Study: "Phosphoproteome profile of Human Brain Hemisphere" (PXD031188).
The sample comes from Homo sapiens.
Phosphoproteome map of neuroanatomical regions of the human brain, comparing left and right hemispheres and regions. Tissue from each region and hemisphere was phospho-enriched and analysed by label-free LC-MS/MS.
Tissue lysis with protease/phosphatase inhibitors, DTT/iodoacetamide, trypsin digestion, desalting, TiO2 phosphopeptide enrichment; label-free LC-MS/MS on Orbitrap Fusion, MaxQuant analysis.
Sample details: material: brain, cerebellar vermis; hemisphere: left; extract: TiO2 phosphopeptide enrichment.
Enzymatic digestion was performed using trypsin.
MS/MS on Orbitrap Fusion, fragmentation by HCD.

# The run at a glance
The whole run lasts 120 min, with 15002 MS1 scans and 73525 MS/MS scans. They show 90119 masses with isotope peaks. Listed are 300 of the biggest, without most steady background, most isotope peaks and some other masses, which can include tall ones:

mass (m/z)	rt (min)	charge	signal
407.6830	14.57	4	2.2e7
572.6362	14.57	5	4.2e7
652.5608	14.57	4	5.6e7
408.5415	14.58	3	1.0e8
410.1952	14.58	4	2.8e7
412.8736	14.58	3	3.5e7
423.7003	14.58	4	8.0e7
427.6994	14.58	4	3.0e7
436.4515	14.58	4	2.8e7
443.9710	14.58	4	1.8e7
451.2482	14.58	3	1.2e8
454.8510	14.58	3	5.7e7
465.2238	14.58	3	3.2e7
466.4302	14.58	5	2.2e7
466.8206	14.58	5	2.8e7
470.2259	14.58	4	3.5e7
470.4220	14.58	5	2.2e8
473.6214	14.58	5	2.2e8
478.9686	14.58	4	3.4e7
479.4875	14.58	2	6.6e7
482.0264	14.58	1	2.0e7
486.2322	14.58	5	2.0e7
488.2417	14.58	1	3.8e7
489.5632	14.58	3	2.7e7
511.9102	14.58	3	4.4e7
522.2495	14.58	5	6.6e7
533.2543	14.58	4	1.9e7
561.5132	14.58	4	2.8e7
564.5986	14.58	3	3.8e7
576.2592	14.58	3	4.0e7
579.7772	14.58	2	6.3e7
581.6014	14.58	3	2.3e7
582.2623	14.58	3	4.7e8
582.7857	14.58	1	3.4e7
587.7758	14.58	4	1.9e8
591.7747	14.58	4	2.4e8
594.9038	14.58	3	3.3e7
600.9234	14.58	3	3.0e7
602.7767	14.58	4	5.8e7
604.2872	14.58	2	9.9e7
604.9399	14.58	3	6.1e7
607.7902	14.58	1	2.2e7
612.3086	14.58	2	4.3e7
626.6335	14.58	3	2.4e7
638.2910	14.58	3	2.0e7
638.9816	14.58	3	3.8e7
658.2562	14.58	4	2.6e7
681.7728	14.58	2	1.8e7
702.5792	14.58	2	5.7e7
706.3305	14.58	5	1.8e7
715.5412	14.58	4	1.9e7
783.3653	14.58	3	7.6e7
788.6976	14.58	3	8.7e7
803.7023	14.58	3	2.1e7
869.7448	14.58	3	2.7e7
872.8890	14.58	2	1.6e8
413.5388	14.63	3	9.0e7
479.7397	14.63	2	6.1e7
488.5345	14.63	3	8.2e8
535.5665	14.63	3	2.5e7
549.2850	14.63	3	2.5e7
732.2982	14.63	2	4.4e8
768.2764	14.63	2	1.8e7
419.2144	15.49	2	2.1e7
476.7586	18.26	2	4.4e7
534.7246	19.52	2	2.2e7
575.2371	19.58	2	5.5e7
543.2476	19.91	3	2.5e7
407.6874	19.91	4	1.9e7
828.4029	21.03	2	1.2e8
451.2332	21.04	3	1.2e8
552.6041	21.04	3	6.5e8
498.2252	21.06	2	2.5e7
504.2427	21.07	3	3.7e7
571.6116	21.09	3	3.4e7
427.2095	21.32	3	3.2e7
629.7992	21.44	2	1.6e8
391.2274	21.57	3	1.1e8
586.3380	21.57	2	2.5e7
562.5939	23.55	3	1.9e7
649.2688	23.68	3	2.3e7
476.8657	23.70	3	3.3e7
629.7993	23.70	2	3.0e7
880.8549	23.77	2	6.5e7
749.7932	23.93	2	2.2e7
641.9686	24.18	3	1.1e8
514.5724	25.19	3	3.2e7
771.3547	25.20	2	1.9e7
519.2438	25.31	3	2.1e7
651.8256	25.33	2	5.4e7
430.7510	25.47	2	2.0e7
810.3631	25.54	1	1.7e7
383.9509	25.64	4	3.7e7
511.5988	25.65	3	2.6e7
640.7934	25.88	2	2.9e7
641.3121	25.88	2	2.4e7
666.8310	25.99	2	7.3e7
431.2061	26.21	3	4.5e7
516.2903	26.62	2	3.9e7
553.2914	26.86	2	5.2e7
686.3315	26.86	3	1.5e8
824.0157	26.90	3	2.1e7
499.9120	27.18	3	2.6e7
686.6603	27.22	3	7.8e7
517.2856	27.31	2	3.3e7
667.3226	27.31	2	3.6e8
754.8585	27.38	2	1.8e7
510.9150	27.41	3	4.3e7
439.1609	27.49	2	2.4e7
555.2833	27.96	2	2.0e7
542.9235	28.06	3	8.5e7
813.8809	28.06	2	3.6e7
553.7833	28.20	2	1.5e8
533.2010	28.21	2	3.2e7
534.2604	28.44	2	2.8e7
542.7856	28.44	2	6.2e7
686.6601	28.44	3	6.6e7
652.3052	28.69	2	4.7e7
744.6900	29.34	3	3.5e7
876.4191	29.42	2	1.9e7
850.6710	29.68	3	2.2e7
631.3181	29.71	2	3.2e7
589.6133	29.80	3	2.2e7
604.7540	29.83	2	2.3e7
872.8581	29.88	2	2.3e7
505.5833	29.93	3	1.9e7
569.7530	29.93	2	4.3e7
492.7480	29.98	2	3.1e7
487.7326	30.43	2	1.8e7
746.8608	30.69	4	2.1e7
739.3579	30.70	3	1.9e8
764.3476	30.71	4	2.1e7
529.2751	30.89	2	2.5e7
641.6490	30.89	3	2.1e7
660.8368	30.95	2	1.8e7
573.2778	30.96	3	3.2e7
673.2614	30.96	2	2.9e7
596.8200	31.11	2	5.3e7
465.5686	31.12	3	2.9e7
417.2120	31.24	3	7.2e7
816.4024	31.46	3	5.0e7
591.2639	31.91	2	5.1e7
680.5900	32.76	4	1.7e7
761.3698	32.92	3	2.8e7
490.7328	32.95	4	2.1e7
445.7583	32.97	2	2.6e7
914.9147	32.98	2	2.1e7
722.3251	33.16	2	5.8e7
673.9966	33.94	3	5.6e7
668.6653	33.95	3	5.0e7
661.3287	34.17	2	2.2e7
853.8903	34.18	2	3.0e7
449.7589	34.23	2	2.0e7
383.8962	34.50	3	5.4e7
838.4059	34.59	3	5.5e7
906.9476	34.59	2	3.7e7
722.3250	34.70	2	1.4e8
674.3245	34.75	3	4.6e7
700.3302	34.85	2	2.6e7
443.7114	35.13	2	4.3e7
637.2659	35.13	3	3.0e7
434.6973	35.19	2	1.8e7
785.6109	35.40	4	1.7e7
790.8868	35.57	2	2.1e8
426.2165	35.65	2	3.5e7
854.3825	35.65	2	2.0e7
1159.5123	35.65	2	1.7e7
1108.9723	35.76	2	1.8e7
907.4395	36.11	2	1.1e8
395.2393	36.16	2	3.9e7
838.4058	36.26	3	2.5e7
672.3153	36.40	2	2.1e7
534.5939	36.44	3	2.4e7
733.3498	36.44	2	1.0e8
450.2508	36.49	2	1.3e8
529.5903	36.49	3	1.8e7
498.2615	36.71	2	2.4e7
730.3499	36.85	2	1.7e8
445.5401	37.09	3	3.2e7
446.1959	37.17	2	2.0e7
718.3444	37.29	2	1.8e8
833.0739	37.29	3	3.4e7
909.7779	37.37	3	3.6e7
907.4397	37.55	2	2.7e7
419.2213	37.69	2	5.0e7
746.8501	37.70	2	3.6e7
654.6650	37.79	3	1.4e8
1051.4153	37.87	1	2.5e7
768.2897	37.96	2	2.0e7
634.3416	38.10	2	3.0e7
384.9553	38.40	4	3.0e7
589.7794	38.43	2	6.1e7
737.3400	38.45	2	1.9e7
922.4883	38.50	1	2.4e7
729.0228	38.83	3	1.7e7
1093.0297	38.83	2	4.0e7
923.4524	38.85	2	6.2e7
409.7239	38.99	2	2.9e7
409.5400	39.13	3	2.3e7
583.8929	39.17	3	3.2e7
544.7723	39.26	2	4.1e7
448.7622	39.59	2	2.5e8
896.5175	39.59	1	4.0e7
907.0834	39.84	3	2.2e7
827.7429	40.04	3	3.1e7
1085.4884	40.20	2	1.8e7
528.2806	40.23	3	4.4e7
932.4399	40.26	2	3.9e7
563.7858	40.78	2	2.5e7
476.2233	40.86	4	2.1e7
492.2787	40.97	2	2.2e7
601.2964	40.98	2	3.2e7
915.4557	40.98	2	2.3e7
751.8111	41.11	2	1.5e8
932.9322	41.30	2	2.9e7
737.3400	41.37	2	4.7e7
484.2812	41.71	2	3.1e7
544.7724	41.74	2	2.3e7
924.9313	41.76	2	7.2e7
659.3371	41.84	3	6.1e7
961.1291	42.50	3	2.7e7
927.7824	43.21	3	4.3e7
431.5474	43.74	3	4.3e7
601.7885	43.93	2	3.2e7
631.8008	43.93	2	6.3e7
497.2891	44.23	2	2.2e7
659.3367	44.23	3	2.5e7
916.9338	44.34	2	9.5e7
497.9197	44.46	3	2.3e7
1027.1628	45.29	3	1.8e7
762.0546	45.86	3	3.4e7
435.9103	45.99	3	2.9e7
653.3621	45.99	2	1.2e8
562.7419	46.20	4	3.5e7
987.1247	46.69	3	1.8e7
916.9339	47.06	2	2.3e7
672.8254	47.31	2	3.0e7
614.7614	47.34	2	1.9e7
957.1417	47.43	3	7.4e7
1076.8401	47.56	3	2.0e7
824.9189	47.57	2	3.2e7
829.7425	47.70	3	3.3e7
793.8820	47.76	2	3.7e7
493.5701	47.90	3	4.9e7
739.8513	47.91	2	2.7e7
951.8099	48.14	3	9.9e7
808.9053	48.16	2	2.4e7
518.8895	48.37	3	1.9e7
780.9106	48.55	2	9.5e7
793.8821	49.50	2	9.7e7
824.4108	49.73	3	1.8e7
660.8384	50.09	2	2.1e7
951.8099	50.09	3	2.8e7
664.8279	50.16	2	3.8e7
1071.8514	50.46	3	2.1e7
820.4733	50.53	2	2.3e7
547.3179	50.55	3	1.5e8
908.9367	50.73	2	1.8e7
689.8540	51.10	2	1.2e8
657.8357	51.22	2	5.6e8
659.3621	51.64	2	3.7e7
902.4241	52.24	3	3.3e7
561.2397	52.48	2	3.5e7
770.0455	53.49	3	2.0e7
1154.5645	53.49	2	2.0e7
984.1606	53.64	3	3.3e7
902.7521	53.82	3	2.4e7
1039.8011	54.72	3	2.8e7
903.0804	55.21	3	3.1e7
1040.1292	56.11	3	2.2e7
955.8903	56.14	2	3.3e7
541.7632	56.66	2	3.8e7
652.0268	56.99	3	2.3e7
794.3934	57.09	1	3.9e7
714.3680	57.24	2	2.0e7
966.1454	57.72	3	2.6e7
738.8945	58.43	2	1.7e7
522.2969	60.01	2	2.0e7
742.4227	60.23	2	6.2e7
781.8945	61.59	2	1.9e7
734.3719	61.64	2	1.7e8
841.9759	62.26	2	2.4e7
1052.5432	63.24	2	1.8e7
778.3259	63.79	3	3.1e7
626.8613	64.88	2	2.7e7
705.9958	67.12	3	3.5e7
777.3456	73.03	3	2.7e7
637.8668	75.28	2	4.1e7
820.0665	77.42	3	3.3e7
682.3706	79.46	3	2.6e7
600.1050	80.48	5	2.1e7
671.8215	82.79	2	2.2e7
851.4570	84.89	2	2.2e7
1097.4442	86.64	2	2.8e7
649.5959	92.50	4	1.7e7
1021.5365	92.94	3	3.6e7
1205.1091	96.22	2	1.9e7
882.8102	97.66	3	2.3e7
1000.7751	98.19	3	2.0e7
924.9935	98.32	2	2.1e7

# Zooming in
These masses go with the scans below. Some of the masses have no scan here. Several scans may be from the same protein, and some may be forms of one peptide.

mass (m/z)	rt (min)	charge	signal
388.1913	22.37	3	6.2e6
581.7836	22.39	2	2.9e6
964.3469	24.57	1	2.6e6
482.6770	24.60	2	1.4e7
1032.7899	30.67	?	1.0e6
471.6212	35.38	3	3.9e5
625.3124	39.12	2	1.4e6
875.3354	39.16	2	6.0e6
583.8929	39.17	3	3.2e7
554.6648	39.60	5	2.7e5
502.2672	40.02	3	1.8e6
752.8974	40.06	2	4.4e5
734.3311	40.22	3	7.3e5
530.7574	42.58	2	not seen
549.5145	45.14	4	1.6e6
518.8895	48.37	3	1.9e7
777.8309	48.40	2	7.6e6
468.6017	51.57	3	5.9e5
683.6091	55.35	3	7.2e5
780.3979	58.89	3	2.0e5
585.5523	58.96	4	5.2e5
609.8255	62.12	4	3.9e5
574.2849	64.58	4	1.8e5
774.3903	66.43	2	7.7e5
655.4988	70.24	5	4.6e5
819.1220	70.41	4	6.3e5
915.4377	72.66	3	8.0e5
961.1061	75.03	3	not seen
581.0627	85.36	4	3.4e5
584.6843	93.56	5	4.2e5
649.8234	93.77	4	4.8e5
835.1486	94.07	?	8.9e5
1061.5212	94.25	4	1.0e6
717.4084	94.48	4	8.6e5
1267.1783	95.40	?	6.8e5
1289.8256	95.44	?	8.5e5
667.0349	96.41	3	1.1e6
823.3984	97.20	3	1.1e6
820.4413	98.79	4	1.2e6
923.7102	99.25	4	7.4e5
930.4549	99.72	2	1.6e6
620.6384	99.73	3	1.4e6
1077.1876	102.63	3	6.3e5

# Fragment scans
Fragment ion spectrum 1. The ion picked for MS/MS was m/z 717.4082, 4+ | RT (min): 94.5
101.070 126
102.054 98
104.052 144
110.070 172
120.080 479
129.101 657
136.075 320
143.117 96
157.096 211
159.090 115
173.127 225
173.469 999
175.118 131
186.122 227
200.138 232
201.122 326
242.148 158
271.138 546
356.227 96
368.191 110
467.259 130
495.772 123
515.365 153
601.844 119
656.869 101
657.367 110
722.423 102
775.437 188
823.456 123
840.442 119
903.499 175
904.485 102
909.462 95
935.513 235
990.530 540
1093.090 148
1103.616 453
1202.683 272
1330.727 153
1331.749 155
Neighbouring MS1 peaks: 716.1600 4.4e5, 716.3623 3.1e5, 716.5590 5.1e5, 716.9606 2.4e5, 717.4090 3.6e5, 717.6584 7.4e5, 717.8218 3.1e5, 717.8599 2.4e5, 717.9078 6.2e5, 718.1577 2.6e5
Suggested sequence: VGNLTVVGKEPESILQVLSQMEKIVR (0.90)
From: Aspartate aminotransferase, cytoplasmic (GOT1, P17174)
Peak assignments: 175.118 (y1) | 515.365 (y4) | 775.437 (y6) | 903.499 (y7) | 990.530 (y8) | 495.772 (y8(2+)) | 1103.616 (y9) | 1202.683 (y10) | 601.844 (y10(2+)) | 1330.727 (y11) | 722.423 (y12(2+)) | 935.513 (y16(2+)) | 157.096 (b2) | 271.138 (b3) | 656.869 (y11-18(2+)) | 657.367 (y11-17(2+)) | 467.259 (b5-18) | 129.101 (a2) | 173.127 (internal TV-28) | 186.122 (internal GK) | 201.122 (internal TV) | 242.148 (internal LQ) | 101.070 (imm. Q) | 102.054 (imm. E) | 104.052 (imm. M)

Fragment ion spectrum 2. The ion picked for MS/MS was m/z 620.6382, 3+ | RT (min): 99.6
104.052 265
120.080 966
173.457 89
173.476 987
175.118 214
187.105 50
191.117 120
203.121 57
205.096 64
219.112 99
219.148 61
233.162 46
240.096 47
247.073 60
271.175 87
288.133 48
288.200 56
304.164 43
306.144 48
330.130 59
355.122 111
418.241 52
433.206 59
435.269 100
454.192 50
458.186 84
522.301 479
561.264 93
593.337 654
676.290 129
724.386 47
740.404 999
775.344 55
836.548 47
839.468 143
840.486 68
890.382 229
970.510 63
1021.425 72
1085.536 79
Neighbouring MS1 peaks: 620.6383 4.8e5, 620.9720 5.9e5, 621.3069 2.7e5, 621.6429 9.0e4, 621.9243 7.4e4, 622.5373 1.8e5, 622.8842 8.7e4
Suggested sequence: FGVEQDVDMVFASFIR (0.99)
From: Pyruvate kinase PKM (PKM, P14618)
Peak assignments: 175.118 (y1) | 288.200 (y2) | 435.269 (y3) | 522.301 (y4) | 593.337 (y5) | 740.404 (y6) | 839.468 (y7) | 970.510 (y8) | 1085.536 (y9) | 205.096 (b2) | 304.164 (b3) | 433.206 (b4) | 561.264 (b5) | 676.290 (b6) | 890.382 (b8) | 1021.425 (b9) | 271.175 (y2-17) | 418.241 (y3-17) | 191.117 (internal FA-28) | 219.112 (internal FA) | 247.073 (internal DM) | 288.133 (internal FAS-18) | 306.144 (internal FAS) | 330.130 (internal DVD) | 458.186 (internal QDVD) | 104.052 (imm. M) | 120.080 (imm. F)

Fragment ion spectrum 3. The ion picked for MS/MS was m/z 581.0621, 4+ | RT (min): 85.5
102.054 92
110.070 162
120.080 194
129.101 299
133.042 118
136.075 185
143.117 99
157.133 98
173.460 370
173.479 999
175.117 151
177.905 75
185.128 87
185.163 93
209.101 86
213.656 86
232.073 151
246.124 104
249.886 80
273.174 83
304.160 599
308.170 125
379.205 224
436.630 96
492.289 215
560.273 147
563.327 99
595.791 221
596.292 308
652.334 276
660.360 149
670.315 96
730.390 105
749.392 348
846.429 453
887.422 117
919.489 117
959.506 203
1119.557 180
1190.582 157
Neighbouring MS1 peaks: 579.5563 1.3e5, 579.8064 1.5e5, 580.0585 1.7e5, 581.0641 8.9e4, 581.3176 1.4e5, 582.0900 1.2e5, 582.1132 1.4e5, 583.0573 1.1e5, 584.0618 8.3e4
Suggested sequence: VAHALAEGLGVIAC(+57.02)IGEKLDER (0.99)
From: Triosephosphate isomerase (TPI1, P60174)
Peak assignments: 175.117 (y1) | 304.160 (y2) | 660.360 (y5) | 846.429 (y7) | 959.506 (y8) | 1119.557 (y9) | 560.273 (y9(2+)) | 1190.582 (y10) | 595.791 (y10(2+)) | 652.334 (y11(2+)) | 730.390 (y13(2+)) | 308.170 (b3) | 379.205 (b4) | 492.289 (b5) | 563.327 (b6) | 749.392 (b8) | 919.489 (b10) | 143.117 (a2) | 157.133 (internal AL-28) | 185.128 (internal AL) | 209.101 (internal AH) | 232.073 (internal AC(+57.02)) | 102.054 (imm. E) | 110.070 (imm. H) | 133.042 (imm. C(cam)) | 596.292 (y10(2+)+i)

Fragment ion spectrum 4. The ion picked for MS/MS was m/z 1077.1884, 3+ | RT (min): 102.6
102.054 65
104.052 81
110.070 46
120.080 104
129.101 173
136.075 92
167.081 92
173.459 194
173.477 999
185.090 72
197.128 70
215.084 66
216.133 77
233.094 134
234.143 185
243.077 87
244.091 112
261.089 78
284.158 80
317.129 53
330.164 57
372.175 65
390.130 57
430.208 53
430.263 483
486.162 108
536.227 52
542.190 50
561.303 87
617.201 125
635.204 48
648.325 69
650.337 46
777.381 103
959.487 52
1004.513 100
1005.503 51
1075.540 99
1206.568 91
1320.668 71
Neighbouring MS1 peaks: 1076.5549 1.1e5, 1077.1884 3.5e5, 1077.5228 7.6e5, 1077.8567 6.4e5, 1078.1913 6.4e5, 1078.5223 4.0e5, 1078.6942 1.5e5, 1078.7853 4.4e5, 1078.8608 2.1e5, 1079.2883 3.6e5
Suggested sequence: EMENMYIEELKSSVNLLMANLESMPVSK (0.90)
From: Calcium-dependent secretion activator 1 (CADPS, Q9ULU8)
Peak assignments: 234.143 (y2) | 430.263 (y4) | 561.303 (y5) | 777.381 (y7) | 1075.540 (y10) | 1206.568 (y11) | 261.089 (b2) | 390.130 (b3) | 129.101 (y1-18) | 216.133 (y2-18) | 243.077 (b2-18) | 486.162 (b4-18) | 617.201 (b5-18) | 102.054 (a1) | 233.094 (a2) | 197.128 (internal PV) | 244.091 (internal EN) | 284.158 (internal PVS) | 330.164 (internal LES) | 372.175 (internal IEE) | 430.208 (internal LMAN) | 104.052 (imm. M) | 136.075 (imm. Y)

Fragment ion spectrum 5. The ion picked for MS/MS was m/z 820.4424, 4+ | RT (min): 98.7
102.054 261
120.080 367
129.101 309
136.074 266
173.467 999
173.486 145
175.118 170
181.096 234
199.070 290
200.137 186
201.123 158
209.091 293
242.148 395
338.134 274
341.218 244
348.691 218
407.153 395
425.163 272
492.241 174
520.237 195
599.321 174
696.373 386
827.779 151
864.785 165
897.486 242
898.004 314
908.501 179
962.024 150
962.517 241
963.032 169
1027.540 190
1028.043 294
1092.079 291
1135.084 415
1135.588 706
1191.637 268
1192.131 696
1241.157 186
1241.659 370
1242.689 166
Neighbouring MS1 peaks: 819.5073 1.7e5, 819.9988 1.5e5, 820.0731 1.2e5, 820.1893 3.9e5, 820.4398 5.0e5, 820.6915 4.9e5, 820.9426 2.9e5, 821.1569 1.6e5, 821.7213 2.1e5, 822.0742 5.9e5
Suggested sequence: EPESILQVLSQMEKIVRITWSNPPAQGAR isolated at M+1 (0.85)
From: Aspartate aminotransferase, cytoplasmic (GOT1, P17174)
Peak assignments: 175.118 (y1) | 599.321 (y6) | 696.373 (y7) | 348.691 (y7(2+)) | 962.024 (y17(2+)) | 1027.540 (y18(2+)) | 1135.084 (y20(2+)) | 1191.637 (y21(2+)) | 1241.157 (y22(2+)) | 827.779 (y22(3+)) | 209.091 (b2-18) | 338.134 (b3-18) | 425.163 (b4-18) | 102.054 (a1) | 341.218 (internal LQV) | 962.517 (y17(2+)+i) | 1028.043 (y18(2+)+i) | 1135.588 (y20(2+)+i) | 1192.131 (y21(2+)+i) | 1241.659 (y22(2+)+i)

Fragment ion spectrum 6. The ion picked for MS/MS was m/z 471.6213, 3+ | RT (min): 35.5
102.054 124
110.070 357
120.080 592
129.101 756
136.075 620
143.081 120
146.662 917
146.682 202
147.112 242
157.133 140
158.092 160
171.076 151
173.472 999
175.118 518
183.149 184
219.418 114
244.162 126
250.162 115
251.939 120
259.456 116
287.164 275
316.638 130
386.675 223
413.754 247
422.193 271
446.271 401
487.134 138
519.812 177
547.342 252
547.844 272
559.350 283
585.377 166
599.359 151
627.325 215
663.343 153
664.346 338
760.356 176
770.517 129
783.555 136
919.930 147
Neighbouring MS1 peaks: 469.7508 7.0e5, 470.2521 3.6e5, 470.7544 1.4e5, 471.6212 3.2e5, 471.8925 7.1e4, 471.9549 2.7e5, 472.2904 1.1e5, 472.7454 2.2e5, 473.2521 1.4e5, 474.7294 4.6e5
Suggested sequence: YRPRAPIIAVTR (0.95)
From: Pyruvate kinase PKM (PKM, P14618)
Peak assignments: 175.118 (y1) | 446.271 (y4) | 559.350 (y5) | 547.342 (y10(2+)) | 287.164 (b4(2+)) | 519.812 (b9(2+)) | 158.092 (y1-17) | 627.325 (b5-17) | 136.075 (imm. Y) | 547.844 (y10(2+)+i)

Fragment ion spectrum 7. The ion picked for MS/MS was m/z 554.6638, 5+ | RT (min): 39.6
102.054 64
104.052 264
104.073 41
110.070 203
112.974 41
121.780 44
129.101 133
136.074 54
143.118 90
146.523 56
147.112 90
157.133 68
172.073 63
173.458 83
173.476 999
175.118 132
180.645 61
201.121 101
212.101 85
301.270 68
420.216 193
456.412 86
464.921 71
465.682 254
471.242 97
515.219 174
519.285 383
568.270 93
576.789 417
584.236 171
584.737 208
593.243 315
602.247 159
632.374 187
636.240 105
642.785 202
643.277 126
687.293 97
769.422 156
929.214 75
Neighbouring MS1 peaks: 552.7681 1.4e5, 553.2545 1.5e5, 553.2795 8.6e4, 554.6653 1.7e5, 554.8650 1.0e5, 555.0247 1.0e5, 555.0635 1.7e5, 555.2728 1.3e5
Suggested sequence: TMHGHDHNVSSVAIMPNGDHIVSASR (0.90)
From: Platelet-activating factor acetylhydrolase IB subunit beta (PAFAH1B1, P43034)
Peak assignments: 175.118 (y1) | 420.216 (y4) | 519.285 (y5) | 632.374 (y6) | 769.422 (y7) | 471.242 (y9(2+)) | 576.789 (y11(2+)) | 465.682 (b8(2+)) | 515.219 (b9(2+)) | 602.247 (b11(2+)) | 687.293 (b13(2+)) | 568.270 (y11-17(2+)) | 593.243 (b11-18(2+)) | 642.785 (b12-18(2+)) | 643.277 (b12-17(2+)) | 212.101 (internal PN) | 104.052 (imm. M) | 110.070 (imm. H)

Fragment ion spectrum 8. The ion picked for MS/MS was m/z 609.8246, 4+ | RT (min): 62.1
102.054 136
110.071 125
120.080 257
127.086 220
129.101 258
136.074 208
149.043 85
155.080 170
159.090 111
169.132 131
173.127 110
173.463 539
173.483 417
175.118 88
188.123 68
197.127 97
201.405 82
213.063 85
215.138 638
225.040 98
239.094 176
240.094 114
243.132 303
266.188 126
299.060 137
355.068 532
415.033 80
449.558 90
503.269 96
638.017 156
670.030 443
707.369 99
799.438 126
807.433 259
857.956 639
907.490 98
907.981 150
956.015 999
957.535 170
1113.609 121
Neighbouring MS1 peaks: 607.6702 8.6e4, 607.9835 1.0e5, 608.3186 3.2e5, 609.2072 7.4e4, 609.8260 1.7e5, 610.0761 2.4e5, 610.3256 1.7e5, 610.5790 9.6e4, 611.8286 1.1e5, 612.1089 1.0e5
Suggested sequence: LEEGPPVTTVLTREDGLKYYR (0.90)
From: Pyruvate dehydrogenase E1 component subunit alpha, somatic form, mitochondrial (PDHA1, P08559)
Peak assignments: 175.118 (y1) | 799.438 (y6) | 707.369 (y11(2+)) | 807.433 (y13(2+)) | 857.956 (y14(2+)) | 907.490 (y15(2+)) | 956.015 (y16(2+)) | 670.030 (y17(3+)) | 243.132 (b2) | 215.138 (a2) | 127.086 (internal GP-28) | 155.080 (internal GP) | 169.132 (internal PV-28) | 197.127 (internal PV) | 102.054 (imm. E) | 136.074 (imm. Y)

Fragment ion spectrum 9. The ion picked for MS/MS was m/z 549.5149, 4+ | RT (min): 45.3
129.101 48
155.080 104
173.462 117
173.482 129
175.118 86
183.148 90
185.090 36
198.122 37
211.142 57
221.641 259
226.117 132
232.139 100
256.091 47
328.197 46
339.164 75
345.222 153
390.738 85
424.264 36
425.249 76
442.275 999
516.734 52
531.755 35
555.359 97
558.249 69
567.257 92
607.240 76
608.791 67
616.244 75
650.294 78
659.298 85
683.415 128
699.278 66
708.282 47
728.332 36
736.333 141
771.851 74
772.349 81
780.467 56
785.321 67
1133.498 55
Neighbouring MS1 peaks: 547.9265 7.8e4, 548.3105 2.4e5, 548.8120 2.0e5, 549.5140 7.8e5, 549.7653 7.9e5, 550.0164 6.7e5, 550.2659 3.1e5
Suggested sequence: KDVVIQDDDVEC(+57.02)TM(+15.99)VEKR (0.60)
From: Protein kinase C alpha type (PRKCA, P17252) (or a close relative), if the peptide is right
Peak assignments: 175.118 (y1) | 442.275 (b4) | 221.641 (b4(2+)) | 555.359 (b5) | 683.415 (b6) | 424.264 (b4-18) | 425.249 (b4-17)

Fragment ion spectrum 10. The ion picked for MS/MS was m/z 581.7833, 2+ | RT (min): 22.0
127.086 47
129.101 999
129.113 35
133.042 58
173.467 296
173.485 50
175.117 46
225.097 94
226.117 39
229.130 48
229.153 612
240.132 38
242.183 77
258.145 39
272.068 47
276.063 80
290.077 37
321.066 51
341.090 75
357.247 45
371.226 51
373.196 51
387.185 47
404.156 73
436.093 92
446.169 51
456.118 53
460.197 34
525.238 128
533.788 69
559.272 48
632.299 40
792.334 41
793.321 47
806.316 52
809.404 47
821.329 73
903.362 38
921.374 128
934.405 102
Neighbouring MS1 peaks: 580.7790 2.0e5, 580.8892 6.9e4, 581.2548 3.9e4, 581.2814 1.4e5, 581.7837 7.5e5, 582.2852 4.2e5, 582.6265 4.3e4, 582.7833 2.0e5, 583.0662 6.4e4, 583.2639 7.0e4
Suggested sequence: LKEC(+57.02)C(+57.02)DKPL (0.99)
From: Albumin (ALB, P02769, Bos taurus), a common contaminant
Peak assignments: 229.153 (y2) | 357.247 (y3) | 632.299 (y5) | 792.334 (y6) | 921.374 (y7) | 525.238 (y8(2+)) | 242.183 (b2) | 371.226 (b3) | 806.316 (b6) | 934.405 (b7) | 903.362 (y7-18) | 404.156 (internal C(+57.02)DK) | 436.093 (internal C(+57.02)C(+57.02)D) | 133.042 (imm. C(cam))

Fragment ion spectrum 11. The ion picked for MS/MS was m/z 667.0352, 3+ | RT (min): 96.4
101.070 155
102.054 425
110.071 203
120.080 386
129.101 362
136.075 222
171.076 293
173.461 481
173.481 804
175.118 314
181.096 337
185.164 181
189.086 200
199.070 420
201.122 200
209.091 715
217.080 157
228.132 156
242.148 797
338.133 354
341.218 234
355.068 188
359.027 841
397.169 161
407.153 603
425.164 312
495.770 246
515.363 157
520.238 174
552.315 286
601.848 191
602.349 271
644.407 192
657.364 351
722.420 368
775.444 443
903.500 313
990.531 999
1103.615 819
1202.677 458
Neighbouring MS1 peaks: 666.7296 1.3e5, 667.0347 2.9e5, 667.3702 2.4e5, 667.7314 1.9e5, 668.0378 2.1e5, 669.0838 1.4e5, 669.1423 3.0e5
Relative to scan 1, the neutral mass is about 867.52 Da lighter. The peaks in common include scan 1's y6, y7, y8, y8(2+), y9, y10, y10(2+) and y12(2+).
Suggested sequence: EPESILQVLSQMEKIVR (0.99)
From: Aspartate aminotransferase, cytoplasmic (GOT1, P17174)
Peak assignments: 175.118 (y1) | 515.363 (y4) | 644.407 (y5) | 775.444 (y6) | 903.500 (y7) | 990.531 (y8) | 495.770 (y8(2+)) | 1103.615 (y9) | 552.315 (y9(2+)) | 1202.677 (y10) | 601.848 (y10(2+)) | 722.420 (y12(2+)) | 657.364 (y11-17(2+)) | 209.091 (b2-18) | 338.133 (b3-18) | 425.164 (b4-18) | 102.054 (a1) | 189.086 (internal ES-28) | 199.070 (internal ES-18) | 201.122 (internal SI) | 217.080 (internal ES) | 228.132 (internal QV) | 242.148 (internal LQ) | 341.218 (internal LQV) | 101.070 (imm. Q) | 602.349 (y10(2+)+i)

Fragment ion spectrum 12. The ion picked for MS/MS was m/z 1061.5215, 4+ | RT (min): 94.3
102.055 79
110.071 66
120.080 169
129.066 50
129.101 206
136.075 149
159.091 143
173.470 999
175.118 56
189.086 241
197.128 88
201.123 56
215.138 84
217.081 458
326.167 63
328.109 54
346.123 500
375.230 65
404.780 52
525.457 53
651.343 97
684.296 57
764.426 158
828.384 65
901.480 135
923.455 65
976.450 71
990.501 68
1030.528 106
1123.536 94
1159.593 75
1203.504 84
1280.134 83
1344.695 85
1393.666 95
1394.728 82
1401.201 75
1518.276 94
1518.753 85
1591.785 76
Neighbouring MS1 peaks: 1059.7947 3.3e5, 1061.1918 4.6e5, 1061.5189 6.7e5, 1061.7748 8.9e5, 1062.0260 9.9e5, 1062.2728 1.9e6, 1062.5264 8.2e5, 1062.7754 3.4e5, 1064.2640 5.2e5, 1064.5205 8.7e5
Suggested sequence: SEEITTGSAWFSFLESHNKLDKDNLSYIEHIFEISR (0.60)
From: Astrocytic phosphoprotein PEA-15 (PEA15, Q15121), if the peptide is right
Peak assignments: 175.118 (y1) | 375.230 (y3) | 651.343 (y5) | 764.426 (y6) | 901.480 (y7) | 1030.528 (y8) | 217.081 (b2) | 346.123 (b3) | 328.109 (b3-18) | 189.086 (a2) | 197.128 (internal IT-18) | 201.123 (internal LS) | 215.138 (internal IT) | 102.055 (imm. E) | 110.071 (imm. H) | 120.080 (imm. F) | 136.075 (imm. Y) | 159.091 (imm. W)

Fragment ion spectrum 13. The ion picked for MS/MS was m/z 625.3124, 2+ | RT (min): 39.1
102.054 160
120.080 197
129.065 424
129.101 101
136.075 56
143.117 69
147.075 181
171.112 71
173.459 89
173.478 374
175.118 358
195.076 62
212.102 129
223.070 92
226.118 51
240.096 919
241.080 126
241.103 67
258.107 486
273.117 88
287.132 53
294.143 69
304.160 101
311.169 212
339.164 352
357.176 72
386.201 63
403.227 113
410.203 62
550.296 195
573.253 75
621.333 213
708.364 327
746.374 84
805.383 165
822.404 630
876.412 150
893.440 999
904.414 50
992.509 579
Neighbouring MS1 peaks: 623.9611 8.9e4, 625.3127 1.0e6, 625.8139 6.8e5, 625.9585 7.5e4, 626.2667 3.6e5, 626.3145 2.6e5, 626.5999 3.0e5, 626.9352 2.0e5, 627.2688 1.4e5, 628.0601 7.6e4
Suggested sequence: EQVANSAFVER (0.99)
From: Heat shock protein HSP 90-beta (HSP90AB1, P08238) (or a close relative)
Peak assignments: 175.118 (y1) | 304.160 (y2) | 403.227 (y3) | 550.296 (y4) | 621.333 (y5) | 311.169 (y5(2+)) | 708.364 (y6) | 822.404 (y7) | 893.440 (y8) | 992.509 (y9) | 258.107 (b2) | 357.176 (b3) | 287.132 (y2-17) | 386.201 (y3-17) | 805.383 (y7-17) | 876.412 (y8-17) | 240.096 (b2-18) | 241.080 (b2-17) | 339.164 (b3-18) | 410.203 (b4-18) | 102.054 (a1) | 143.117 (internal VA-28) | 171.112 (internal VA) | 273.117 (internal ANS) | 120.080 (imm. F)

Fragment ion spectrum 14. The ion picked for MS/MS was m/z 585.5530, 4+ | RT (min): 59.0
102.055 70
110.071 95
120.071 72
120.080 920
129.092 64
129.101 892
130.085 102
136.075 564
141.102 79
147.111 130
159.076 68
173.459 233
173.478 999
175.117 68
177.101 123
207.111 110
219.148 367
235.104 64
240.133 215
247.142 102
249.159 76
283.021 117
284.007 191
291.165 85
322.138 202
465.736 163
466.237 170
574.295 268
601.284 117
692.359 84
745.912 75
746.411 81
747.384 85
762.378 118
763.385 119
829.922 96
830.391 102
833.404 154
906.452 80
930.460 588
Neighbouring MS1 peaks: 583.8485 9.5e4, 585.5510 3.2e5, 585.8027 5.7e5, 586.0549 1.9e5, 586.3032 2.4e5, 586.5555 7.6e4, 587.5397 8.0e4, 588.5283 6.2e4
Suggested sequence: VFSAYIKEVDEKPASTPWGSK (0.90)
From: Actin-related protein 2/3 complex subunit 1A (ARPC1A, Q92747)
Peak assignments: 147.111 (y1) | 291.165 (y3) | 574.295 (y5) | 762.378 (y7) | 833.404 (y8) | 930.460 (y9) | 465.736 (y9(2+)) | 829.922 (y15(2+)) | 747.384 (y20(3+)) | 247.142 (b2) | 129.101 (y1-18) | 130.085 (y1-17) | 692.359 (y13-18(2+)) | 219.148 (a2) | 159.076 (internal SA) | 207.111 (internal FS-28) | 235.104 (internal FS) | 322.138 (internal SAY) | 102.055 (imm. E) | 120.080 (imm. F) | 136.075 (imm. Y) | 466.237 (y9(2+)+i)

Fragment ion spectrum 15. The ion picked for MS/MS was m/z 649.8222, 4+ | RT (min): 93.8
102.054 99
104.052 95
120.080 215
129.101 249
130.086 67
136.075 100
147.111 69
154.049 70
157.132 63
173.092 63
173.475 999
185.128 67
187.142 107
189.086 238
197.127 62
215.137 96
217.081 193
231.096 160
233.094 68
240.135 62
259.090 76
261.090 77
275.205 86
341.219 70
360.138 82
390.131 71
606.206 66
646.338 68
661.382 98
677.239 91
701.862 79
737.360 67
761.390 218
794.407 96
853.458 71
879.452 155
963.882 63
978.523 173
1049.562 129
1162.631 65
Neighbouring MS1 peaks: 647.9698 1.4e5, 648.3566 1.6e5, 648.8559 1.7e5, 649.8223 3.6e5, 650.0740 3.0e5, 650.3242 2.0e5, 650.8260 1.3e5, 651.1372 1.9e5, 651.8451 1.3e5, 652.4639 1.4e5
Suggested sequence: SEMEEALTAITEELAVSMKEEKK (0.99)
From: Neurofilament medium polypeptide (NEFM, P07197)
Peak assignments: 147.111 (y1) | 275.205 (y2) | 661.382 (y5) | 879.452 (y7) | 978.523 (y8) | 1049.562 (y9) | 1162.631 (y10) | 646.338 (y11(2+)) | 761.390 (y13(2+)) | 853.458 (y15(2+)) | 217.081 (b2) | 606.206 (b5) | 677.239 (b6) | 129.101 (y1-18) | 130.086 (y1-17) | 701.862 (y12-18(2+)) | 189.086 (a2) | 360.138 (internal TEE) | 390.131 (internal EME) | 102.054 (imm. E) | 104.052 (imm. M)

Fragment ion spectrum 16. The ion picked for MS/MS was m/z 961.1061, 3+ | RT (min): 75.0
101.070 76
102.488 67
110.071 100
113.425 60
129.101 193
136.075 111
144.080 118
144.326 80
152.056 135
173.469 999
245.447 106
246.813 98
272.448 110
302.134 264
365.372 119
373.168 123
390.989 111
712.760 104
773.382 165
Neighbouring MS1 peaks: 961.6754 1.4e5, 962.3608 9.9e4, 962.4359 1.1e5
Suggested sequence: no reliable match

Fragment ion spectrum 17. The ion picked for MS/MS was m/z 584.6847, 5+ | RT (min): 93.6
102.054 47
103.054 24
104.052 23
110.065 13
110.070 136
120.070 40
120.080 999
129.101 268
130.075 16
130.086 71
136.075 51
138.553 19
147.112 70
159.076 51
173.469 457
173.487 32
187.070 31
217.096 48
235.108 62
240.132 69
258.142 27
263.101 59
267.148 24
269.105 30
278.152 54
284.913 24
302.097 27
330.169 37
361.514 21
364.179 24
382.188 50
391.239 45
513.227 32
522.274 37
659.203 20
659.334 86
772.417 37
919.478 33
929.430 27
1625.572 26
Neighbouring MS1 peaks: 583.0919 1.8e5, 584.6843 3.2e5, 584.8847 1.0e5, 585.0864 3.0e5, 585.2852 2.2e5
Suggested sequence: FDADEKGYIEEKELDAFFLHMLMK (0.90)
From: Secretagogin (SCGN, O76038)
Peak assignments: 147.112 (y1) | 278.152 (y2) | 391.239 (y3) | 522.274 (y4) | 659.334 (y5) | 330.169 (y5(2+)) | 772.417 (y6) | 258.142 (y6(3+)) | 919.478 (y7) | 263.101 (b2) | 129.101 (y1-18) | 130.086 (y1-17) | 235.108 (a2) | 159.076 (internal DA-28) | 187.070 (internal DA) | 269.105 (internal HM) | 302.097 (internal DAD) | 382.188 (internal LHM) | 513.227 (internal HMLM) | 102.054 (imm. E) | 104.052 (imm. M) | 110.070 (imm. H) | 120.080 (imm. F) | 136.075 (imm. Y)

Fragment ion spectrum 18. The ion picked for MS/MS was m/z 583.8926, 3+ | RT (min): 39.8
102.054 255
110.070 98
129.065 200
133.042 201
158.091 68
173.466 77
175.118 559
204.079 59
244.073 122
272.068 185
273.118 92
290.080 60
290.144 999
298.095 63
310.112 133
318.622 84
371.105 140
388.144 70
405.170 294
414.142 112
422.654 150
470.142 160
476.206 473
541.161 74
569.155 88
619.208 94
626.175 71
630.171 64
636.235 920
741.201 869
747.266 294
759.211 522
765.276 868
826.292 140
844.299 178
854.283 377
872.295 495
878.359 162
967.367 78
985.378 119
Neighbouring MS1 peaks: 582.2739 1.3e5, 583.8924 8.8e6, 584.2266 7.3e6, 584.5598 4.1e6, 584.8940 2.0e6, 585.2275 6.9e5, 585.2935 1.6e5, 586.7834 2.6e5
Suggested sequence: EC(+57.02)C(+57.02)HGDLLEC(+57.02)ADDR (0.99)
From: Albumin (ALB, P02769, Bos taurus), a common contaminant
Peak assignments: 175.118 (y1) | 290.144 (y2) | 405.170 (y3) | 476.206 (y4) | 636.235 (y5) | 318.622 (y5(2+)) | 765.276 (y6) | 878.359 (y7) | 290.080 (b2) | 759.211 (b6) | 872.295 (b7) | 985.378 (b8) | 158.091 (y1-17) | 273.118 (y2-17) | 388.144 (y3-17) | 619.208 (y5-17) | 747.266 (y6-18) | 272.068 (b2-18) | 569.155 (b4-18) | 626.175 (b5-18) | 741.201 (b6-18) | 371.105 (b6-18(2+)) | 854.283 (b7-18) | 967.367 (b8-18) | 102.054 (a1) | 844.299 (a7) | 298.095 (internal C(+57.02)H) | 310.112 (internal HGD) | 470.142 (internal C(+57.02)HGD) | 110.070 (imm. H) | 133.042 (imm. C(cam))

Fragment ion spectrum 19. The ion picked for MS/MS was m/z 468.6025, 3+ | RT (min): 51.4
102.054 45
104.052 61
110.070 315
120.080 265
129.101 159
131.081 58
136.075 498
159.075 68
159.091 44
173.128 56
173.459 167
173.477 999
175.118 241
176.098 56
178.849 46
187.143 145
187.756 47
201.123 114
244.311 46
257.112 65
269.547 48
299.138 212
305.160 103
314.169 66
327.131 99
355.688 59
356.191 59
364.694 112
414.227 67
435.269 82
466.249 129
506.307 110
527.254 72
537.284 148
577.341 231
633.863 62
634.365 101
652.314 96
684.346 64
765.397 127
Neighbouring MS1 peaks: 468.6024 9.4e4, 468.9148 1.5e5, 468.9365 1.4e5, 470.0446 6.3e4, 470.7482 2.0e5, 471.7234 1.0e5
Suggested sequence: HGRYLTVAAIFR (0.99)
From: Tubulin beta-2A chain (TUBB2A, Q13885) (or a close relative)
Peak assignments: 175.118 (y1) | 435.269 (y3) | 506.307 (y4) | 577.341 (y5) | 633.863 (y11(2+)) | 176.098 (b3(2+)) | 314.169 (b5(2+)) | 364.694 (b6(2+)) | 414.227 (b7(2+)) | 305.160 (y2-17) | 355.688 (b6-18(2+)) | 173.128 (internal TV-28) | 201.123 (internal TV) | 110.070 (imm. H) | 120.080 (imm. F) | 136.075 (imm. Y)
Likely interfering peptide: YYVTIIDAPGHR (3+), giving 327.131 (b2) | 466.249 (y4) | 537.284 (y5) | 652.314 (y6) | 765.397 (y7)

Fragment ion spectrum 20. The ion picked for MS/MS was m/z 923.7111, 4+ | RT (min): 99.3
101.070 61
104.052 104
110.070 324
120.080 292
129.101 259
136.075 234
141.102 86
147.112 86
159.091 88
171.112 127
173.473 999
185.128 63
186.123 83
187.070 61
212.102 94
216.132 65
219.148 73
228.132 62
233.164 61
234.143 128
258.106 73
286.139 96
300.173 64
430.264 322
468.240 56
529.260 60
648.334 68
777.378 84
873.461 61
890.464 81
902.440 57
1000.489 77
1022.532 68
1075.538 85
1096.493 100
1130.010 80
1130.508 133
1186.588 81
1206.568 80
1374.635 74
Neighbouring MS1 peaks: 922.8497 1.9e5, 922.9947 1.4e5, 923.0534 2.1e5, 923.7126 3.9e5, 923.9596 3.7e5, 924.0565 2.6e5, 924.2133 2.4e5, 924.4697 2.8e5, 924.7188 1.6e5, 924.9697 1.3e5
Suggested sequence: FVSKEMENMYIEELKSSVNLLMANLESMPVSK isolated at M+1 (0.85)
From: Calcium-dependent secretion activator 1 (CADPS, Q9ULU8)
Peak assignments: 147.112 (y1) | 234.143 (y2) | 430.264 (y4) | 648.334 (y6) | 777.378 (y7) | 890.464 (y8) | 1075.538 (y10) | 1206.568 (y11) | 129.101 (y1-18) | 216.132 (y2-18) | 1022.532 (y19-17(2+)) | 219.148 (a2) | 104.052 (imm. M) | 120.080 (imm. F) | 136.075 (imm. Y)

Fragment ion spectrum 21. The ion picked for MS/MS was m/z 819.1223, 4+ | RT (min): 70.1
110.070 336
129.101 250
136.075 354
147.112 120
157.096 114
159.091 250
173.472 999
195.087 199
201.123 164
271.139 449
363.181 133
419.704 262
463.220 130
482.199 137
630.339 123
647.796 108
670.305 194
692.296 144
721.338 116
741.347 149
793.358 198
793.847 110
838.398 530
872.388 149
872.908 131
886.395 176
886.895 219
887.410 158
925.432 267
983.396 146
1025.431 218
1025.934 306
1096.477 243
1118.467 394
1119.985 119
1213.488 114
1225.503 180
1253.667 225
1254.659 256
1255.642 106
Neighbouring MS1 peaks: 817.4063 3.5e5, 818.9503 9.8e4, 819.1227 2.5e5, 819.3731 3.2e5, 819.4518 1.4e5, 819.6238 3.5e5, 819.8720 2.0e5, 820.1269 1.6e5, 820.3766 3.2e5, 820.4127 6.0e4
Suggested sequence: HGESAWNLENRFSGWYDADLSPAGHEEAK (0.90)
From: Phosphoglycerate mutase 1 (PGAM1, P18669)
Peak assignments: 147.112 (y1) | 670.305 (y6) | 741.347 (y7) | 838.398 (y8) | 419.704 (y8(2+)) | 925.432 (y9) | 463.220 (y9(2+)) | 195.087 (b2) | 482.199 (b5) | 647.796 (b11(2+)) | 721.338 (b12(2+)) | 793.358 (b14(2+)) | 886.395 (b15(2+)) | 1025.431 (b17(2+)) | 1118.467 (b19(2+)) | 129.101 (y1-18) | 201.123 (y2-17) | 110.070 (imm. H) | 136.075 (imm. Y) | 159.091 (imm. W) | 886.895 (b15(2+)+i) | 1025.934 (b17(2+)+i)

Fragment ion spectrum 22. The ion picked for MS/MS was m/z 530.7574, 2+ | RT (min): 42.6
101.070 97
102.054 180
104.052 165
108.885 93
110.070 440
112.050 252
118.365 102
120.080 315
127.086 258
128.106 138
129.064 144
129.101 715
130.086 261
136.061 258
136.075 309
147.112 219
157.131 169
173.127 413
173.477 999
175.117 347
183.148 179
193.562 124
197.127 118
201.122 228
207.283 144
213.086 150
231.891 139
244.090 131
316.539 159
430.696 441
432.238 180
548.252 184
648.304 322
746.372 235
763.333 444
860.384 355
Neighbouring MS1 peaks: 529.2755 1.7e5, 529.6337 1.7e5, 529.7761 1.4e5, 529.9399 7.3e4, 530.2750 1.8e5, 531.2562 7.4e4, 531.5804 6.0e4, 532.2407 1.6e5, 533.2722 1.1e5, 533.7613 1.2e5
Suggested sequence: VTPDTDWAR (0.90)
From: ATP-citrate synthase (ACLY, P53396)
Peak assignments: 175.117 (y1) | 432.238 (y3) | 648.304 (y5) | 763.333 (y6) | 860.384 (y7) | 430.696 (y7(2+)) | 201.122 (b2) | 173.127 (a2)

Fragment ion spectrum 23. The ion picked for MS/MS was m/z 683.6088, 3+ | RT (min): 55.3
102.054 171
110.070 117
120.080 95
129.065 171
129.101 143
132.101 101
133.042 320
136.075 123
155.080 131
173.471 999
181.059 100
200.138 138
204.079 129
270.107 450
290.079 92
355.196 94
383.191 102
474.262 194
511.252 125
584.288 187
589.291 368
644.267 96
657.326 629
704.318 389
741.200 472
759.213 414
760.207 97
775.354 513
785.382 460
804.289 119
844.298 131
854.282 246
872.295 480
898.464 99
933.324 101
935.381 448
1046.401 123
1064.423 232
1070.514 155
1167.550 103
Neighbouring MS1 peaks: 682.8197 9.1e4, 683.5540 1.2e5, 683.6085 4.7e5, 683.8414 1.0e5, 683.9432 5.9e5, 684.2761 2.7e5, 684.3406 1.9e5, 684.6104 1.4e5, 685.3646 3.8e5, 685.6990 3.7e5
Compared with scan 18, the neutral mass is about 299.15 Da heavier. Shared peaks include scan 18's b2, b6 and b7. Moved by the same mass: scan 18's y1 to 474.262 (y4 here), y2 to 589.291 (y5 here), y3 to 704.318 (y6 here), y4 to 775.354 (y7 here), y5 to 935.381 (y8 here).
Suggested sequence: EC(+57.02)C(+57.02)HGDLLEC(+57.02)ADDRADL (0.99)
From: Albumin (ALB, P02769, Bos taurus), a common contaminant
Peak assignments: 132.101 (y1) | 474.262 (y4) | 589.291 (y5) | 704.318 (y6) | 775.354 (y7) | 935.381 (y8) | 1064.423 (y9) | 290.079 (b2) | 759.213 (b6) | 872.295 (b7) | 741.200 (b6-18) | 854.282 (b7-18) | 102.054 (a1) | 844.298 (a7) | 110.070 (imm. H) | 133.042 (imm. C(cam))

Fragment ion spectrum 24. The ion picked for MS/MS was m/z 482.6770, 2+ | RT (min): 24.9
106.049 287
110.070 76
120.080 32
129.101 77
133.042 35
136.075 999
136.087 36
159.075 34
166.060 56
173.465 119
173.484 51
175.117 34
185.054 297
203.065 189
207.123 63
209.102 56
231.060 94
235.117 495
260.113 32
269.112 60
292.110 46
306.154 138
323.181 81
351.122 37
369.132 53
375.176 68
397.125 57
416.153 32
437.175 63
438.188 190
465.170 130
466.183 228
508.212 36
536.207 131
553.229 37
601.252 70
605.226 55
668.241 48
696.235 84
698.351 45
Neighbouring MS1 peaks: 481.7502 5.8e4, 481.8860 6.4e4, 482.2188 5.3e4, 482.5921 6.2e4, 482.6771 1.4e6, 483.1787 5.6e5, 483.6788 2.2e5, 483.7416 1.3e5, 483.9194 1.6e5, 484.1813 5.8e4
Suggested sequence: DDPHAC(+57.02)YS (0.98)
From: Albumin (ALB, P02769, Bos taurus), a common contaminant
Peak assignments: 106.049 (y1) | 269.112 (y2) | 231.060 (b2) | 465.170 (b4) | 536.207 (b5) | 696.235 (b6) | 416.153 (y7-18(2+)) | 203.065 (a2) | 437.175 (a4) | 508.212 (a5) | 668.241 (a6) | 207.123 (internal PH-28) | 209.102 (internal HA) | 235.117 (internal PH) | 306.154 (internal PHA) | 369.132 (internal HAC(+57.02)) | 466.183 (internal PHAC(+57.02)) | 110.070 (imm. H) | 133.042 (imm. C(cam)) | 136.075 (imm. Y)

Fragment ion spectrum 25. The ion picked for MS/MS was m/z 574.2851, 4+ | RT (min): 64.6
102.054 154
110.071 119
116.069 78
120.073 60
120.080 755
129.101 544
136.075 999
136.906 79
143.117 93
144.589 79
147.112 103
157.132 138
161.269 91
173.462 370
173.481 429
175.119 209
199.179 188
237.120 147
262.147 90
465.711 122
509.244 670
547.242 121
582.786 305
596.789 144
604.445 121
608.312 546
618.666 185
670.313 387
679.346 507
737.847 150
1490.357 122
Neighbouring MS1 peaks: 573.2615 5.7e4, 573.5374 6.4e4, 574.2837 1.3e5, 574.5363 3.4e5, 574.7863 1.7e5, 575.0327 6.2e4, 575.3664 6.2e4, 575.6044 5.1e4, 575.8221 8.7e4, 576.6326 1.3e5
Suggested sequence: GSKEEQRDYVFYLAVGNYR (0.90)
From: Mitochondrial fission 1 protein (FIS1, Q9Y3D6)
Peak assignments: 175.119 (y1) | 509.244 (y4) | 608.312 (y5) | 679.346 (y6) | 465.711 (b8(2+)) | 547.242 (b9(2+)) | 596.789 (b10(2+)) | 670.313 (b11(2+)) | 102.054 (imm. E) | 120.080 (imm. F) | 136.075 (imm. Y)

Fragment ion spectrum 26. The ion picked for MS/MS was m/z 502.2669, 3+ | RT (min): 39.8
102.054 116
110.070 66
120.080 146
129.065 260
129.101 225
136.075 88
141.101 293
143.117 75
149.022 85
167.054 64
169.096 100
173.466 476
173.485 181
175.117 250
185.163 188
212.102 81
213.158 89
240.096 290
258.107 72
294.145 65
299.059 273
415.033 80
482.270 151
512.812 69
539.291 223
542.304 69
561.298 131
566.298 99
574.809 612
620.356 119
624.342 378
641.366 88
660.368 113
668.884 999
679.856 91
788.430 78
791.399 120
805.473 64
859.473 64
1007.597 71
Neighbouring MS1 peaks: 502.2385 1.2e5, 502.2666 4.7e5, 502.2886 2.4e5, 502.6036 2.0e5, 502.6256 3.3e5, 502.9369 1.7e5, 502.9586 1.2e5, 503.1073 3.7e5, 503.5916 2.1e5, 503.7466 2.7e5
Suggested sequence: EQVANSAFVERVR (0.99)
From: Heat shock protein HSP 90-beta (HSP90AB1, P08238) (or a close relative)
Peak assignments: 175.117 (y1) | 482.270 (y8(2+)) | 539.291 (y9(2+)) | 574.809 (y10(2+)) | 624.342 (y11(2+)) | 258.107 (b2) | 542.304 (y4-17) | 641.366 (y5-17) | 788.430 (y6-17) | 859.473 (y7-17) | 566.298 (y10-17(2+)) | 679.856 (y12-17(2+)) | 240.096 (b2-18) | 102.054 (a1) | 120.080 (imm. F)

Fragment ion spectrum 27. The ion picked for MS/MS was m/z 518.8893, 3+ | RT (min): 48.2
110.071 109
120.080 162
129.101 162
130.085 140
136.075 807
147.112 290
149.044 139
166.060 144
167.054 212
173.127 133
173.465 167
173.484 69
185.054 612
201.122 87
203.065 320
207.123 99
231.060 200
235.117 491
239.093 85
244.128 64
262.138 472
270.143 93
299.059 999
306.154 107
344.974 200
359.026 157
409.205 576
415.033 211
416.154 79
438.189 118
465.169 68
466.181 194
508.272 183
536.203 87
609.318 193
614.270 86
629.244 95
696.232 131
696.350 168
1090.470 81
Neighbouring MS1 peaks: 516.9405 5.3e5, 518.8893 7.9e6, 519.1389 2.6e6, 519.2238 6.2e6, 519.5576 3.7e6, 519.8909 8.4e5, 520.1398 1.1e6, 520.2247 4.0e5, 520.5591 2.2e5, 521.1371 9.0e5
Relative to scan 24, this peptide measures about 590.31 Da heavier. The peaks in common include that scan's b2, b4, b5 and b6. Shifted by that mass: that scan's y1 to 696.350 (y6 here).
Suggested sequence: DDPHAC(+57.02)YSTVFDK (0.99)
From: Albumin (ALB, P02769, Bos taurus), a common contaminant
Peak assignments: 147.112 (y1) | 262.138 (y2) | 409.205 (y3) | 508.272 (y4) | 609.318 (y5) | 696.350 (y6) | 1090.470 (y9) | 614.270 (y10(2+)) | 231.060 (b2) | 465.169 (b4) | 536.203 (b5) | 696.232 (b6) | 129.101 (y1-18) | 130.085 (y1-17) | 244.128 (y2-18) | 203.065 (a2) | 173.127 (internal TV-28) | 201.122 (internal TV) | 207.123 (internal PH-28) | 235.117 (internal PH) | 306.154 (internal PHA) | 466.181 (internal PHAC(+57.02)) | 629.244 (internal PHAC(+57.02)Y) | 110.071 (imm. H) | 120.080 (imm. F) | 136.075 (imm. Y)

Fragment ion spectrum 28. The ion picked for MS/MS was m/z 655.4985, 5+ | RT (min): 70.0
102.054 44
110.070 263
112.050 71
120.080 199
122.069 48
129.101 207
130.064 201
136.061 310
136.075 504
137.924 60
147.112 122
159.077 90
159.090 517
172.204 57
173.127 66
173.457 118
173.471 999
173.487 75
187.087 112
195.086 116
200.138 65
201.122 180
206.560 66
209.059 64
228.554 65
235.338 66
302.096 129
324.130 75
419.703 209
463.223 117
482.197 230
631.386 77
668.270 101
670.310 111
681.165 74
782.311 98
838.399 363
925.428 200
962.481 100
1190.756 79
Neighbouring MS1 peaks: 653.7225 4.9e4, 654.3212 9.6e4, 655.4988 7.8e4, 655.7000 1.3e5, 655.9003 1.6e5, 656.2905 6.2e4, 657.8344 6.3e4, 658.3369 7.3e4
Same neutral mass as scan 21, in a different charge state and at about the same time. Shared peaks include that scan's b2, b5, y1, y6, y8, y8(2+), y9 and y9(2+).
Suggested sequence: HGESAWNLENRFSGWYDADLSPAGHEEAK (0.90)
From: Phosphoglycerate mutase 1 (PGAM1, P18669)
Peak assignments: 147.112 (y1) | 670.310 (y6) | 838.399 (y8) | 419.703 (y8(2+)) | 925.428 (y9) | 463.223 (y9(2+)) | 195.086 (b2) | 324.130 (b3) | 482.197 (b5) | 668.270 (b6) | 782.311 (b7) | 129.101 (y1-18) | 200.138 (y2-18) | 201.122 (y2-17) | 159.077 (internal SA) | 302.096 (internal DAD) | 102.054 (imm. E) | 110.070 (imm. H) | 120.080 (imm. F) | 136.075 (imm. Y) | 159.090 (imm. W)

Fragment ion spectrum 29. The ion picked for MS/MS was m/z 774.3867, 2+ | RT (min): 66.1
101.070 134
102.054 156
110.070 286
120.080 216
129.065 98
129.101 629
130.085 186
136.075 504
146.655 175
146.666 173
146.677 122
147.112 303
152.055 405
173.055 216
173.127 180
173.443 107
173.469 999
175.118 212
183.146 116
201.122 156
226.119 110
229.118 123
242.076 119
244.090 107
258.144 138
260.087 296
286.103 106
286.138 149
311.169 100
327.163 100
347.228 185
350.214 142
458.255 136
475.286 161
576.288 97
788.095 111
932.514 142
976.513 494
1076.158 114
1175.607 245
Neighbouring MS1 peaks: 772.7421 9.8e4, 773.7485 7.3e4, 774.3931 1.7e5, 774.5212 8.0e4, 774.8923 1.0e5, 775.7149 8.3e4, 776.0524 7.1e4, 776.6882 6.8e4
Suggested sequence: GDSIDQC(+57.02)ALIQSIK (0.90)
From: Collagen alpha-3(VI) chain (COL6A3, P12111)
Peak assignments: 147.112 (y1) | 347.228 (y3) | 475.286 (y4) | 932.514 (y8) | 1175.607 (y10) | 173.055 (b2) | 260.087 (b3) | 129.101 (y1-18) | 130.085 (y1-17) | 458.255 (y4-17) | 242.076 (b3-18) | 101.070 (imm. Q)

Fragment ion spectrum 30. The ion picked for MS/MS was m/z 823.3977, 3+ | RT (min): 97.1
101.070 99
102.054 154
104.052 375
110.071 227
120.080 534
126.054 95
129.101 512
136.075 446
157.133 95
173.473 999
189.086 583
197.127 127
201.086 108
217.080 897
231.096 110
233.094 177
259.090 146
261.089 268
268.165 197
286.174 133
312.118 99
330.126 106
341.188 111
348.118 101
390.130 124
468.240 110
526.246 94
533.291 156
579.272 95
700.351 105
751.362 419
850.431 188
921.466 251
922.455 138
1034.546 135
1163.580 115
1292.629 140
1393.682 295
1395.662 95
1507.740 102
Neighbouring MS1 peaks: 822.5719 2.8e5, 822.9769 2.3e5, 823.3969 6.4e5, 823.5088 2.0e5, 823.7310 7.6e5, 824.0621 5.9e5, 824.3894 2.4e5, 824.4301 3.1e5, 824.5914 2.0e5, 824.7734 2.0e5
Against scan 15, the neutral mass is about 128.09 Da lighter. Shared peaks include that scan's b2. Moved by the same mass: that scan's y5 to 533.291 (y4 here), y7 to 751.362 (y6 here), y8 to 850.431 (y7 here), y9 to 921.466 (y8 here), y10 to 1034.546 (y9 here).
Suggested sequence: SEMEEALTAITEELAVSMKEEK (0.90)
From: Neurofilament medium polypeptide (NEFM, P07197)
Peak assignments: 533.291 (y4) | 751.362 (y6) | 850.431 (y7) | 921.466 (y8) | 1034.546 (y9) | 1163.580 (y10) | 1292.629 (y11) | 1393.682 (y12) | 217.080 (b2) | 348.118 (b3) | 129.101 (y1-18) | 189.086 (a2) | 268.165 (internal ALT-18) | 286.174 (internal ALT) | 312.118 (internal EEA-18) | 330.126 (internal EEA) | 390.130 (internal EME) | 102.054 (imm. E) | 104.052 (imm. M)

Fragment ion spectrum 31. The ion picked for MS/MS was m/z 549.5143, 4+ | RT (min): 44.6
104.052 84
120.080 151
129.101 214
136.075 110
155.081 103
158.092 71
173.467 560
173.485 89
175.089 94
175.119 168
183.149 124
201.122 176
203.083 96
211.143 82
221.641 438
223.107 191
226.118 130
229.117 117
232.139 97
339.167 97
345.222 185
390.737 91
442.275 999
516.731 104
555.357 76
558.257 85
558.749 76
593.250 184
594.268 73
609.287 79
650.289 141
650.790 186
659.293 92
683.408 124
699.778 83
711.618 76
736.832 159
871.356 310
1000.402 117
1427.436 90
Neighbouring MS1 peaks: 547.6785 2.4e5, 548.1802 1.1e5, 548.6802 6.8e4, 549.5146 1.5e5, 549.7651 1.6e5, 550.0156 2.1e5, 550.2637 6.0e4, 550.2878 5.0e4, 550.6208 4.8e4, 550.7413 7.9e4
Suggested sequence: KDVVIQDDDVEC(+57.02)TM(+15.99)VEKR (0.60)
From: Protein kinase C alpha type (PRKCA, P17252) (or a close relative), if the peptide is right
Peak assignments: 175.119 (y1) | 442.275 (b4) | 221.641 (b4(2+)) | 555.357 (b5) | 683.408 (b6) | 158.092 (y1-17) | 226.118 (b2-18) | 104.052 (imm. M)

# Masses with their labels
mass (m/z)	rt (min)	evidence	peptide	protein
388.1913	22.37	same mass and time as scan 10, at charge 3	LKEC(+57.02)C(+57.02)DKPL	ALB of Bos taurus, a contaminant
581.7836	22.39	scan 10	LKEC(+57.02)C(+57.02)DKPL	ALB of Bos taurus, a contaminant
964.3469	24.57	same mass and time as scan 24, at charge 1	DDPHAC(+57.02)YS	ALB of Bos taurus, a contaminant
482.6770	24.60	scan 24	DDPHAC(+57.02)YS	ALB of Bos taurus, a contaminant
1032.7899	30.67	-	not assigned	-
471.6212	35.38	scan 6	YRPRAPIIAVTR	PKM
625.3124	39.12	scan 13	EQVANSAFVER	HSP90AB1 (or a close relative)
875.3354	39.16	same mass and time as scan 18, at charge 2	EC(+57.02)C(+57.02)HGDLLEC(+57.02)ADDR	ALB of Bos taurus, a contaminant
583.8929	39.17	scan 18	EC(+57.02)C(+57.02)HGDLLEC(+57.02)ADDR	ALB of Bos taurus, a contaminant
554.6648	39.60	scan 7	TMHGHDHNVSSVAIMPNGDHIVSASR	PAFAH1B1
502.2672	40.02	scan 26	EQVANSAFVERVR	HSP90AB1 (or a close relative)
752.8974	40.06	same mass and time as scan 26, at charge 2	EQVANSAFVERVR	HSP90AB1 (or a close relative)
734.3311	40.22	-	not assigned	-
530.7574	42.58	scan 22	VTPDTDWAR	ACLY
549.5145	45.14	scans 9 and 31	KDVVIQDDDVEC(+57.02)TM(+15.99)VEKR (uncertain)	PRKCA (or a close relative), if the peptide is right
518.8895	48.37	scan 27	DDPHAC(+57.02)YSTVFDK	ALB of Bos taurus, a contaminant
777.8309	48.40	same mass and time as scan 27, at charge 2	DDPHAC(+57.02)YSTVFDK	ALB of Bos taurus, a contaminant
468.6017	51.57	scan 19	HGRYLTVAAIFR	TUBB2A (or a close relative)
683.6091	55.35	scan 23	EC(+57.02)C(+57.02)HGDLLEC(+57.02)ADDRADL	ALB of Bos taurus, a contaminant
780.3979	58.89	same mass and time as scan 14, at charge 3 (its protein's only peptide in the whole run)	VFSAYIKEVDEKPASTPWGSK	ARPC1A (rests on one peptide)
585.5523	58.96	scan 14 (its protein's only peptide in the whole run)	VFSAYIKEVDEKPASTPWGSK	ARPC1A (rests on one peptide)
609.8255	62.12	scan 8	LEEGPPVTTVLTREDGLKYYR	PDHA1
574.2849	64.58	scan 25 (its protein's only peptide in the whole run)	GSKEEQRDYVFYLAVGNYR	FIS1 (rests on one peptide)
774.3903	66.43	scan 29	GDSIDQC(+57.02)ALIQSIK	COL6A3
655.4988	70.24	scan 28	HGESAWNLENRFSGWYDADLSPAGHEEAK	PGAM1
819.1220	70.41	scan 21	HGESAWNLENRFSGWYDADLSPAGHEEAK	PGAM1
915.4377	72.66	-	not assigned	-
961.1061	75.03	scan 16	not assigned	-
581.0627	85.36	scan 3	VAHALAEGLGVIAC(+57.02)IGEKLDER	TPI1
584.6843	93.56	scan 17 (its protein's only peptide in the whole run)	FDADEKGYIEEKELDAFFLHMLMK	SCGN (rests on one peptide)
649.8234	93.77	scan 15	SEMEEALTAITEELAVSMKEEKK	NEFM
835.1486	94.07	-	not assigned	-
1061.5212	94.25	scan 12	SEEITTGSAWFSFLESHNKLDKDNLSYIEHIFEISR (uncertain)	PEA15, if the peptide is right
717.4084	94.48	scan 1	VGNLTVVGKEPESILQVLSQMEKIVR	GOT1
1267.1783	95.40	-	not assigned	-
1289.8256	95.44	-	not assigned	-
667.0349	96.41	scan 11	EPESILQVLSQMEKIVR	GOT1
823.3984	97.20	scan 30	SEMEEALTAITEELAVSMKEEK	NEFM
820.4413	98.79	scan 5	EPESILQVLSQMEKIVRITWSNPPAQGAR isolated at M+1	GOT1
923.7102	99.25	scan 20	FVSKEMENMYIEELKSSVNLLMANLESMPVSK isolated at M+1	CADPS
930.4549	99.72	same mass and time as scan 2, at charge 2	FGVEQDVDMVFASFIR	PKM
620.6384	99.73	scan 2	FGVEQDVDMVFASFIR	PKM
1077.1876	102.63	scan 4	EMENMYIEELKSSVNLLMANLESMPVSK	CADPS

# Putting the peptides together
- Scans 1, 5 and 11: 3 peptides of Aspartate aminotransferase, cytoplasmic (GOT1, P17174). These scans cover residues 268-305 of its 413 residues.
- Scans 2 and 6: 2 peptides of Pyruvate kinase PKM (PKM, P14618). These scans cover residues 231-246 and 444-455 of its 531 residues.
- Scans 4 and 20: 2 peptides of Calcium-dependent secretion activator 1 (CADPS, Q9ULU8). These scans cover residues 330-361 of its 1353 residues.
- Scans 10, 18, 23, 24 and 27: 5 peptides of Albumin (ALB, P02769, Bos taurus), a common contaminant. These scans cover residues 267-283, 298-306 and 387-399 of its 607 residues.
- Scans 13 and 26: 2 peptides of Heat shock protein HSP 90-beta (HSP90AB1, P08238). These scans cover residues 492-504 of its 724 residues. Each could also come from a close relative.
- Scans 15 and 30: 2 peptides of Neurofilament medium polypeptide (NEFM, P07197). These scans cover residues 467-489 of its 916 residues.